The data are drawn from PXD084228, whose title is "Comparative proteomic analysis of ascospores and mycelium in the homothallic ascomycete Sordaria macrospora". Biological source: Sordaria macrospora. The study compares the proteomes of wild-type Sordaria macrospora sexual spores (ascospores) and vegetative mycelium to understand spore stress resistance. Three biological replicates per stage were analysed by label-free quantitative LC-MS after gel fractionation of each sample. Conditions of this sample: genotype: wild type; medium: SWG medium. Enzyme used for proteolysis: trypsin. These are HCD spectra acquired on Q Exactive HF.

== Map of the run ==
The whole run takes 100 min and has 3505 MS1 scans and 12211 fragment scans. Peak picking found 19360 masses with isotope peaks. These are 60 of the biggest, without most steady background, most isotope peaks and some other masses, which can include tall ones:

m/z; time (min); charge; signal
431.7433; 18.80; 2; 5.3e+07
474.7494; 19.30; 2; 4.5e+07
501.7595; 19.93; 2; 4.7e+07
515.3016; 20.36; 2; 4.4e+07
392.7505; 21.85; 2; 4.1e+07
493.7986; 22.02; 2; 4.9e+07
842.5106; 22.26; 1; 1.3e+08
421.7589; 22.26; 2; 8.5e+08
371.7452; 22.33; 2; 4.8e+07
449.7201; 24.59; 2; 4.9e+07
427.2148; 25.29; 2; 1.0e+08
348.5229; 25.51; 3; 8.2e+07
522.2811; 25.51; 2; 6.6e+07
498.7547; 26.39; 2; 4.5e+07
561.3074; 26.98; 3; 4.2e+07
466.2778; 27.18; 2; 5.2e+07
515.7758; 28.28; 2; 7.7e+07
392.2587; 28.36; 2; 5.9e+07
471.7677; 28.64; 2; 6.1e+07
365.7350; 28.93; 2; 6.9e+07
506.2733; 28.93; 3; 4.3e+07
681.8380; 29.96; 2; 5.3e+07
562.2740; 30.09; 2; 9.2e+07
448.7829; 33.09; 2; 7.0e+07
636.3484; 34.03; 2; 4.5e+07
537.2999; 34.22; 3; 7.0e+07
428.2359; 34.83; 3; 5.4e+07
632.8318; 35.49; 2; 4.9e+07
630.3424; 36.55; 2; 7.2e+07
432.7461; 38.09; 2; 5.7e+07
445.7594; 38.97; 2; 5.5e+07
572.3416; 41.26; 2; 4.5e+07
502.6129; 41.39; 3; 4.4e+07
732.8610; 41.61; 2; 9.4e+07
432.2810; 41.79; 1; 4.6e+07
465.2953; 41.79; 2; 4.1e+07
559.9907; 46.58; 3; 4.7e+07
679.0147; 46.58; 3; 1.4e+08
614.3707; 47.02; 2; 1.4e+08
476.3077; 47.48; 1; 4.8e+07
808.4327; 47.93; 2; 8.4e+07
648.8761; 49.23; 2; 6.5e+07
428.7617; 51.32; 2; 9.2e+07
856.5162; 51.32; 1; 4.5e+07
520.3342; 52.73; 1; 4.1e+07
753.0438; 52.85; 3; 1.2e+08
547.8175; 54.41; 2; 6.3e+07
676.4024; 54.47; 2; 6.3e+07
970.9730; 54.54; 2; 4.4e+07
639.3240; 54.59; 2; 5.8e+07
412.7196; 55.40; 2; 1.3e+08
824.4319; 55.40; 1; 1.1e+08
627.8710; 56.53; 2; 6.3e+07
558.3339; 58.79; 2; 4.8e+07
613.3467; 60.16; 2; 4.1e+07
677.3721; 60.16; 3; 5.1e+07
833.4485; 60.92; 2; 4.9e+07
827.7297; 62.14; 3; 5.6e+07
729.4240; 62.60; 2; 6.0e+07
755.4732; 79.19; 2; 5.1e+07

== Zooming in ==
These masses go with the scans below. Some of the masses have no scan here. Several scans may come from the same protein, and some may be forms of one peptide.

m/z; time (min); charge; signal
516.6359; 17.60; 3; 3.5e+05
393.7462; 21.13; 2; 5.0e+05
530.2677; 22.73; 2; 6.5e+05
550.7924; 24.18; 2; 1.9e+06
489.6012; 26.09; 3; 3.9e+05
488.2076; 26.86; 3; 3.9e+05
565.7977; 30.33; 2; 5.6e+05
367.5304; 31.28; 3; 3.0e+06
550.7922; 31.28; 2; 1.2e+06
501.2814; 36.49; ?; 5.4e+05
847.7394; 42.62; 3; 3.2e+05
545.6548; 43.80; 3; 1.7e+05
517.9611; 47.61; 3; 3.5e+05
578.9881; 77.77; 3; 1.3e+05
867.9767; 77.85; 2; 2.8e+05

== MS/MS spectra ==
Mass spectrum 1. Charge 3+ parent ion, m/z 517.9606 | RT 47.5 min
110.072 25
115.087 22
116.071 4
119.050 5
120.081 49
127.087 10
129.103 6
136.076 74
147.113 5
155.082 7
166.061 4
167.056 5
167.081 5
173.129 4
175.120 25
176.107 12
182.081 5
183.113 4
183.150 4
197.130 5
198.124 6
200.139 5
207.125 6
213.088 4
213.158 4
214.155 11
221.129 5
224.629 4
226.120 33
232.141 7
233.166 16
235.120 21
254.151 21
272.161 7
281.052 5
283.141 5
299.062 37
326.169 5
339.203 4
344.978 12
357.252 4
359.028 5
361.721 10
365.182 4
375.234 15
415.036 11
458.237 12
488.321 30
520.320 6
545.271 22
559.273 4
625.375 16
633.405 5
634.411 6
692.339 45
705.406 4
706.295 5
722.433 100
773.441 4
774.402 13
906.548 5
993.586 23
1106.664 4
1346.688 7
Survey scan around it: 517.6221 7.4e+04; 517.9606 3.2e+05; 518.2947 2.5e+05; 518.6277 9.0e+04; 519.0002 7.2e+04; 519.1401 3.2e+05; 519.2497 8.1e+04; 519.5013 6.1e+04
Ions assigned:
y1: 175.120
y3: 375.234
y4: 488.321
y5: 625.375
y6: 722.433
y6++: 361.721
y8: 906.548
y9: 993.586
y10: 1106.664
y6-NH3: 705.406
LSA-H2O internal: 254.151
LSA internal: 272.161
GPQ internal: 283.141
PQL internal: 339.203
immonium H: 110.072
immonium Y: 136.076
Candidate: YGPQLSAIPHLLSR
Confidence in the match: 99%
Protein: Cleavage and polyadenylation specificity factor subunit 5 (SMACR_01968, A0A8S8ZQR3)

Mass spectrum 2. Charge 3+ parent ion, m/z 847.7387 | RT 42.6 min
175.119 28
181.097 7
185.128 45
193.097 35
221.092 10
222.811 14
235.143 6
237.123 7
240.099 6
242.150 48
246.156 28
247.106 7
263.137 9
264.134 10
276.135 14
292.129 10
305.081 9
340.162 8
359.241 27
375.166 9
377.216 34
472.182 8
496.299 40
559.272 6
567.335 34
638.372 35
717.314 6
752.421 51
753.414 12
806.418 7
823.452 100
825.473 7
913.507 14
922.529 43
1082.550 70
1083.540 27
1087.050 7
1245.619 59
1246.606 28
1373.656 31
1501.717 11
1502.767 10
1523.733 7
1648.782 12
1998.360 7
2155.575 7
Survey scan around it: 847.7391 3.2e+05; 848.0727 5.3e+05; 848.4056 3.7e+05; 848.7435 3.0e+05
Ions assigned:
y1: 175.119
y2: 246.156
y3: 359.241
y4: 496.299
y5: 567.335
y6: 638.372
y7: 752.421
y8: 823.452
y9: 922.529
y10: 1082.550
y11: 1245.619
y12: 1373.656
y13: 1501.717
y14: 1648.782
b2: 185.128
b3: 242.150
y8-NH3: 806.418
b7-H2O: 717.314
GY-CO internal: 193.097
GY internal: 221.092
QY-CO internal: 264.134
FQ internal: 276.135
QY internal: 292.129
Candidate: LAGYTNDGTFQQYC[+57.0215]VANAAHLAR
Confidence in the match: 99%
Protein: alcohol dehydrogenase (SMACR_05994, A0A8S8ZUQ5)

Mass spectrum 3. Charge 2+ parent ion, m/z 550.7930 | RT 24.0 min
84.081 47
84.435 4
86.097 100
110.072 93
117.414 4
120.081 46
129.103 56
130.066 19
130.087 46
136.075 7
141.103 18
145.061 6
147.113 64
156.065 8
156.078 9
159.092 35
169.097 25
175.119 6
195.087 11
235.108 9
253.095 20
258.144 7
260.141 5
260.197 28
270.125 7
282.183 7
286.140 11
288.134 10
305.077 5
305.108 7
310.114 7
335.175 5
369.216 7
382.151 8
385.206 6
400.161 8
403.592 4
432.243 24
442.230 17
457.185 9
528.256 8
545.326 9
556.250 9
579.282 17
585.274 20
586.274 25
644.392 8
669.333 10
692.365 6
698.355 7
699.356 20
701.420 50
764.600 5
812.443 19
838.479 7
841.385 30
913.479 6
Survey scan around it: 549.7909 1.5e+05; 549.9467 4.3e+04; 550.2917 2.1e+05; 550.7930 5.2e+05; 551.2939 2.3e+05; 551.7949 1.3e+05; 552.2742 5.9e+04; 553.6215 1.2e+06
Ions assigned:
y1: 147.113
y2: 260.197
y3: 432.243
y4: 545.326
y5: 644.392
y6: 701.420
y7: 838.479
b3: 400.161
b4: 457.185
b5: 556.250
b6: 669.333
b6++: 335.175
b7: 841.385
y1-H2O: 129.103
y1-NH3: 130.087
b3-H2O: 382.151
a2: 235.108
a5: 528.256
HG internal: 195.087
DH internal: 253.095
LD[+57.0215]-CO internal: 258.144
LD[+57.0215] internal: 286.140
DHG internal: 310.114
VLD[+57.0215] internal: 385.206
GVLD[+57.0215] internal: 442.230
immonium K-NH3: 84.081
immonium L/I: 86.097
immonium H: 110.072
immonium F: 120.081
Candidate: FDHGVLD[+57.0215]IK
Confidence in the match: 90%
Protein: SHSP domain-containing protein (SMACR_09240, A0A8S8ZPG0)

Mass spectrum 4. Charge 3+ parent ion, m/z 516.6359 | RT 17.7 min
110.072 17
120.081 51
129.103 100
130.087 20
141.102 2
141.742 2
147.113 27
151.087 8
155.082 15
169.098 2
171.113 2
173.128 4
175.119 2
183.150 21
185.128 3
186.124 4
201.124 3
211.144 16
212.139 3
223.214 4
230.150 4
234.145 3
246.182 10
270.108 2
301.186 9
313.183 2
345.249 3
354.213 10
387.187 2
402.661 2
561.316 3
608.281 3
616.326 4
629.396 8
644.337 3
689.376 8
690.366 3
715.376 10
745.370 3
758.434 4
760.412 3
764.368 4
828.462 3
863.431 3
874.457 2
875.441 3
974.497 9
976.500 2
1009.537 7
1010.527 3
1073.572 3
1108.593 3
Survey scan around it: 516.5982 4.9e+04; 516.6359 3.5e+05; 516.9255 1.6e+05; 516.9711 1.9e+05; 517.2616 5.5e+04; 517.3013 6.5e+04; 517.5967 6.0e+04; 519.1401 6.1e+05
Ions assigned:
y1: 147.113
y2: 246.182
y3: 345.249
y3++: 173.128
y7: 629.396
y8: 758.434
y11: 1009.537
y12: 1108.593
b2: 230.150
y1-H2O: 129.103
y1-NH3: 130.087
b2-H2O: 212.139
PLVGGH internal: 561.316
immonium H: 110.072
Candidate: KTPLVGGHEGAGVVVK
Confidence in the match: 99%
Protein: alcohol dehydrogenase (SMACR_05994, A0A8S8ZUQ5)

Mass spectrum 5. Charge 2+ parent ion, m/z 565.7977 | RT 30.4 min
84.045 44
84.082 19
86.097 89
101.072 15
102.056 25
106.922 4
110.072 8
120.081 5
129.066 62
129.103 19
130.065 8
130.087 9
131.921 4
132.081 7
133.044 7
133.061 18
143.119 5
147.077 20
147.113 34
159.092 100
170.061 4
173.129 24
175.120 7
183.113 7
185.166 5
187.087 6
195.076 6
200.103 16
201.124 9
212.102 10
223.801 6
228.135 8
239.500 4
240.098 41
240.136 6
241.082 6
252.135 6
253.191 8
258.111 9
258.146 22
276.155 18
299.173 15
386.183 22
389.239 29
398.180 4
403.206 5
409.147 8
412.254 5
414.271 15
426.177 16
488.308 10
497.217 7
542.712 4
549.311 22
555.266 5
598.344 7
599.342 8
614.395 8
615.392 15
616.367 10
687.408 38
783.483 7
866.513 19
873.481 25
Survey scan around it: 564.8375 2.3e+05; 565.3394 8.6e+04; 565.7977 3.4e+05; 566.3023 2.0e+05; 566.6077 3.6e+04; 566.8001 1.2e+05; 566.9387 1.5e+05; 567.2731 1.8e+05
Ions assigned:
y1: 147.113
y2: 276.155
y3: 389.239
y4: 488.308
y5: 616.367
y6: 687.408
y7: 873.481
b2: 258.111
y1-H2O: 129.103
y1-NH3: 130.087
y2-H2O: 258.146
y5-NH3: 599.342
b2-H2O: 240.098
b2-NH3: 241.082
b3-H2O: 426.177
b4-H2O: 497.217
a1: 102.056
AQ internal: 200.103
QV internal: 228.135
AQV internal: 299.173
QWA internal: 386.183
AQVI internal: 412.254
immonium E-H2O: 84.045
immonium K-NH3: 84.082
immonium L/I: 86.097
immonium Q: 101.072
immonium W: 159.092
Candidate: EQWAQVIEK
Confidence in the match: 99%
Protein: alcohol dehydrogenase (SMACR_05994, A0A8S8ZUQ5)

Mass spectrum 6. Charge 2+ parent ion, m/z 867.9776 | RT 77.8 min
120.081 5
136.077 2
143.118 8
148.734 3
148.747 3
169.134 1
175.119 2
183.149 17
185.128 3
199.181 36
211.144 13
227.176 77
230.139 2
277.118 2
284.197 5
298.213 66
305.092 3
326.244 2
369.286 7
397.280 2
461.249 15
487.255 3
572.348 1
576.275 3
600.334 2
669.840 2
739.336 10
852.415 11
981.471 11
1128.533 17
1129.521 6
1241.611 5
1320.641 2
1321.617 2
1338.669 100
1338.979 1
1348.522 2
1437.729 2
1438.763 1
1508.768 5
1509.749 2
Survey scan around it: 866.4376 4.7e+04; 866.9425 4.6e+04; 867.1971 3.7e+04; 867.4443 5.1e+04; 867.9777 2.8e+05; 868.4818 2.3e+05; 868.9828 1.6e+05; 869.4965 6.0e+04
Ions assigned:
y1: 175.119
y4: 461.249
y5: 576.275
y6: 739.336
y7: 852.415
y8: 981.471
y9: 1128.533
y10: 1241.611
y11: 1338.669
y11++: 669.840
y12: 1437.729
y13: 1508.768
b2: 227.176
b3: 298.213
b4: 397.280
y11-H2O: 1320.641
a2: 199.181
a4: 369.286
PL-CO internal: 183.149
LA internal: 185.128
PL internal: 211.144
FE internal: 277.118
LAV internal: 284.197
PLFE internal: 487.255
immonium F: 120.081
immonium Y: 136.077
Candidate: LLAVPLFELYDNTAR
Confidence in the match: 99%
Protein: Cleavage and polyadenylation specificity factor subunit 5 (SMACR_01968, A0A8S8ZQR3)

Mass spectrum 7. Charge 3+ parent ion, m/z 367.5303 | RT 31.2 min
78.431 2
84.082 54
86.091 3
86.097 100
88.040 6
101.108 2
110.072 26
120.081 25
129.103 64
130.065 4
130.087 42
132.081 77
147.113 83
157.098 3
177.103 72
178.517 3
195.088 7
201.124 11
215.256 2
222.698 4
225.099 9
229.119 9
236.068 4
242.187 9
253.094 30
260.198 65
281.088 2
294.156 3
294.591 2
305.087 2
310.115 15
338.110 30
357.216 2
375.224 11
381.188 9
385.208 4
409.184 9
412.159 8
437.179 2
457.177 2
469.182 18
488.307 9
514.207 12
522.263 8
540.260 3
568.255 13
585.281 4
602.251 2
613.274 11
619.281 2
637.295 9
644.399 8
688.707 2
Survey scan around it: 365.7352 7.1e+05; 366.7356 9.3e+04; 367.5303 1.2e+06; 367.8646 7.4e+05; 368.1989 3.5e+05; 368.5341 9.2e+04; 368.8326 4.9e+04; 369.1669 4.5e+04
Ions assigned:
y1: 147.113
y2: 260.198
y3: 375.224
y4: 488.307
y6: 644.399
b4: 514.207
b5: 613.274
y1-H2O: 129.103
y1-NH3: 130.087
y2-H2O: 242.187
y3-H2O: 357.216
a1: 177.103
a5: 585.281
GV internal: 157.098
HG internal: 195.088
LD-CO internal: 201.124
DH-CO internal: 225.099
LD internal: 229.119
DH internal: 253.094
HGV internal: 294.156
DHG internal: 310.115
GVLD internal: 385.208
DHGV internal: 409.184
immonium K-NH3: 84.082
immonium L/I: 86.097
immonium D: 88.040
immonium K: 101.108
immonium H: 110.072
immonium F: 120.081
Candidate: [+57.0215]-FDHGVLDIK
Confidence in the match: 30%
Alternatives: FDH[+57.0215]GVLDIK (prob. 30%); FD[+57.0215]HGVLDIK (prob. 15%)
Positional isomers that this scan does not fully resolve.
Protein: SHSP domain-containing protein (SMACR_09240, A0A8S8ZPG0), if the peptide is right

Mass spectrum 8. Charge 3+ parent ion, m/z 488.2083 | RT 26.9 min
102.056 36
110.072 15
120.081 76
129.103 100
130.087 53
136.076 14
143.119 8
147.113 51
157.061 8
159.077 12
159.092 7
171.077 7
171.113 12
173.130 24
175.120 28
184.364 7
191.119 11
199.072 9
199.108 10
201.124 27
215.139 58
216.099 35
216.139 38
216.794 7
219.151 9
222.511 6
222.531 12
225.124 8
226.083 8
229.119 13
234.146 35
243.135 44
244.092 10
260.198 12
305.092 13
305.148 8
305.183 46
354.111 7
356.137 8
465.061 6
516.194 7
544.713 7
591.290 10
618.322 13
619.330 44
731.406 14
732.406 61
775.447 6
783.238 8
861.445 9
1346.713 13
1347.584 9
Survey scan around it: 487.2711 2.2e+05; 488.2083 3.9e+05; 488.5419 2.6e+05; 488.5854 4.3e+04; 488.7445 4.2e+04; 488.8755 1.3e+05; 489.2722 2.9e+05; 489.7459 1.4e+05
Ions assigned: no assignments
Candidate: none found

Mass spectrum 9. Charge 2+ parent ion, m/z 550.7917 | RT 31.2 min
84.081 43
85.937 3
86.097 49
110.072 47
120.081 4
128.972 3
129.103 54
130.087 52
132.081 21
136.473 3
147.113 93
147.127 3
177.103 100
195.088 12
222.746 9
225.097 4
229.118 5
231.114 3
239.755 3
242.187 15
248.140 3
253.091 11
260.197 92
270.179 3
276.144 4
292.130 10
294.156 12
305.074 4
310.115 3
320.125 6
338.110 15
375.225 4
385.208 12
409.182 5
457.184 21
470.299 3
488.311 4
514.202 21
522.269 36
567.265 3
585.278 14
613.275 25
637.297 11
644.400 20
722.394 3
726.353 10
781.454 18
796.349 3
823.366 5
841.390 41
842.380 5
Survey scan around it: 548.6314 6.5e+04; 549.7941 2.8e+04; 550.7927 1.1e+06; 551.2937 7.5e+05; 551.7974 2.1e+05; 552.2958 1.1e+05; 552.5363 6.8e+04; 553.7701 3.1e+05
Ions assigned:
y1: 147.113
y2: 260.197
y3: 375.225
y4: 488.311
y6: 644.400
y7: 781.454
b2: 320.125
b3: 457.184
b4: 514.202
b5: 613.275
b6: 726.353
b7: 841.390
y1-H2O: 129.103
y1-NH3: 130.087
y2-H2O: 242.187
y4-H2O: 470.299
a1: 177.103
a2: 292.130
a5: 585.278
HG internal: 195.088
LD internal: 229.118
HGV internal: 294.156
DHG internal: 310.115
GVLD internal: 385.208
DHGV internal: 409.182
immonium K-NH3: 84.081
immonium L/I: 86.097
immonium H: 110.072
immonium F: 120.081
Candidate: [+57.0215]-FDHGVLDIK
Confidence in the match: 40%
Alternatives: FD[+57.0215]HGVLDIK (prob. 35%)
Positional isomers that this scan does not fully resolve.
Protein: SHSP domain-containing protein (SMACR_09240, A0A8S8ZPG0), if the peptide is right

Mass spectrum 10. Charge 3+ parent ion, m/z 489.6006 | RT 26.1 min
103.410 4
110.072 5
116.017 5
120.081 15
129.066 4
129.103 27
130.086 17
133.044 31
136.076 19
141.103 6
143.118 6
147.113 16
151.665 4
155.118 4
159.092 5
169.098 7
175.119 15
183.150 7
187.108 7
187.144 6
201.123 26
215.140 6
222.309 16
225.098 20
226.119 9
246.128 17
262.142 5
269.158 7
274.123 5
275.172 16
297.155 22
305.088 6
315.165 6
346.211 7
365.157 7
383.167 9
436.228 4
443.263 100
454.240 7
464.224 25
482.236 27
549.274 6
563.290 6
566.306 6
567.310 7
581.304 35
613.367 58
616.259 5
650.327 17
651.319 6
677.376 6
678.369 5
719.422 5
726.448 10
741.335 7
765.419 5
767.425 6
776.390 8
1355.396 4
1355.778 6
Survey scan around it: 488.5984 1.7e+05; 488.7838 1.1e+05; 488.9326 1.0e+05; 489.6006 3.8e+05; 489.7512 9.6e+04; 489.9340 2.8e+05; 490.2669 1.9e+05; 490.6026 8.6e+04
Ions assigned:
y1: 147.113
y3: 275.172
y4: 346.211
y5: 443.263
y7: 613.367
y8: 726.448
b2: 225.098
b4: 383.167
b5: 482.236
b6: 581.304
b7: 741.335
y1-H2O: 129.103
y1-NH3: 130.086
y2-NH3: 201.123
b4-H2O: 365.157
b5-H2O: 464.224
b6-H2O: 563.290
a5: 454.240
AG internal: 129.066
PA-CO internal: 141.103
PA internal: 169.098
PAG internal: 226.119
C[+57.0215]I-CO internal: 246.128
C[+57.0215]I internal: 274.123
PAGA internal: 297.155
immonium H: 110.072
immonium C(cam): 133.044
Candidate: SHGTVVC[+57.0215]IGLPAGAK
Confidence in the match: 99%
Protein: alcohol dehydrogenase (SMACR_05994, A0A8S8ZUQ5)

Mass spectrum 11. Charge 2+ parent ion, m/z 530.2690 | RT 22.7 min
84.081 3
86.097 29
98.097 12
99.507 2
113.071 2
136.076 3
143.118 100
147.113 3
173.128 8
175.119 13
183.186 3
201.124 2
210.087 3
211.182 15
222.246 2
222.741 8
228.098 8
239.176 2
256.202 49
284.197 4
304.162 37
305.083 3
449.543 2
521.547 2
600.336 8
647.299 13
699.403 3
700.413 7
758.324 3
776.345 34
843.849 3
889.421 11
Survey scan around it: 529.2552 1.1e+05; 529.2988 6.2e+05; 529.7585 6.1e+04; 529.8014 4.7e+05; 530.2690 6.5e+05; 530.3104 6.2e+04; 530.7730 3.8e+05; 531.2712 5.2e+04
Ions assigned: no assignments
Candidate: not identified

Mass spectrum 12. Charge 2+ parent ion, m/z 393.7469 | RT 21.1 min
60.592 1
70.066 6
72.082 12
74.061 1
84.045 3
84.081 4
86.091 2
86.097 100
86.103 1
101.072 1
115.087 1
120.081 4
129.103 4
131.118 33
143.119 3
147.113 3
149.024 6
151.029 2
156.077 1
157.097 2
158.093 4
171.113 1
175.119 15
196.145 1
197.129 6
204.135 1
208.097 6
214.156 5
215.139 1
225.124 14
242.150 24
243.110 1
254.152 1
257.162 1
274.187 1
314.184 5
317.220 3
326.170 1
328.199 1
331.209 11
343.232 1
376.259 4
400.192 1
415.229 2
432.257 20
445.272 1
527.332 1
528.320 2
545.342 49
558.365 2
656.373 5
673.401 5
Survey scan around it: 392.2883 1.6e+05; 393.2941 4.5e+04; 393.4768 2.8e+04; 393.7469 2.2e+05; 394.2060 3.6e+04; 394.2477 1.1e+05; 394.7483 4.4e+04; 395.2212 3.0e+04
Ions assigned:
y1: 175.119
y2: 274.187
y3: 331.209
y4: 432.257
y5: 545.342
y6: 673.401
b2: 242.150
y1-NH3: 158.093
y2-NH3: 257.162
y3-NH3: 314.184
y4-NH3: 415.229
y5-H2O: 527.332
y5-NH3: 528.320
y6-NH3: 656.373
y6-H2O++: 328.199
b2-NH3: 225.124
a2: 214.156
GV-CO internal: 129.103
GV internal: 157.097
LT-H2O internal: 197.129
LT internal: 215.139
immonium V: 72.082
immonium T: 74.061
immonium Q-NH3: 84.045
immonium L/I: 86.097
immonium Q: 101.072
Candidate: LQLTGVR
Confidence in the match: 99%
Protein: NmrA-like domain-containing protein (SMACR_05656, A0A8S8ZG92)

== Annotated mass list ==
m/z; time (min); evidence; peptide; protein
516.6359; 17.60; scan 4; KTPLVGGHEGAGVVVK; alcohol dehydrogenase (A0A8S8ZUQ5)
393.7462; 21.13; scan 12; LQLTGVR; NmrA-like domain-containing protein (A0A8S8ZG92)
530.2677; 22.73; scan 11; not assigned; -
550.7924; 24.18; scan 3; FDHGVLD[+57.0215]IK; SHSP domain-containing protein (A0A8S8ZPG0)
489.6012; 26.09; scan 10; SHGTVVC[+57.0215]IGLPAGAK; alcohol dehydrogenase (A0A8S8ZUQ5)
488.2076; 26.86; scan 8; not assigned; -
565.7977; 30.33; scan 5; EQWAQVIEK; alcohol dehydrogenase (A0A8S8ZUQ5)
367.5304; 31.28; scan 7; [+57.0215]-FDHGVLDIK (only a guess); SHSP domain-containing protein (A0A8S8ZPG0), if the peptide is right
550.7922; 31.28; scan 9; [+57.0215]-FDHGVLDIK (only a guess); SHSP domain-containing protein (A0A8S8ZPG0), if the peptide is right
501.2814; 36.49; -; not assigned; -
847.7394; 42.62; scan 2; LAGYTNDGTFQQYC[+57.0215]VANAAHLAR; alcohol dehydrogenase (A0A8S8ZUQ5)
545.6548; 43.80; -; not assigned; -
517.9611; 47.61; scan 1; YGPQLSAIPHLLSR; Cleavage and polyadenylation specificity factor subunit 5 (A0A8S8ZQR3)
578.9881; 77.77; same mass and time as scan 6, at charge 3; LLAVPLFELYDNTAR; Cleavage and polyadenylation specificity factor subunit 5 (A0A8S8ZQR3)
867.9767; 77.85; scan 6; LLAVPLFELYDNTAR; Cleavage and polyadenylation specificity factor subunit 5 (A0A8S8ZQR3)

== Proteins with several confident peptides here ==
- Scans 1 and 6: 2 peptides of Cleavage and polyadenylation specificity factor subunit 5 (SMACR_01968, A0A8S8ZQR3). These scans cover residues 190-218 of its 264 residues.
- Scans 2, 4, 5 and 10: 4 peptides of alcohol dehydrogenase (SMACR_05994, A0A8S8ZUQ5). These scans cover residues 10-18, 63-78, 120-142 and 267-281 of its 353 residues.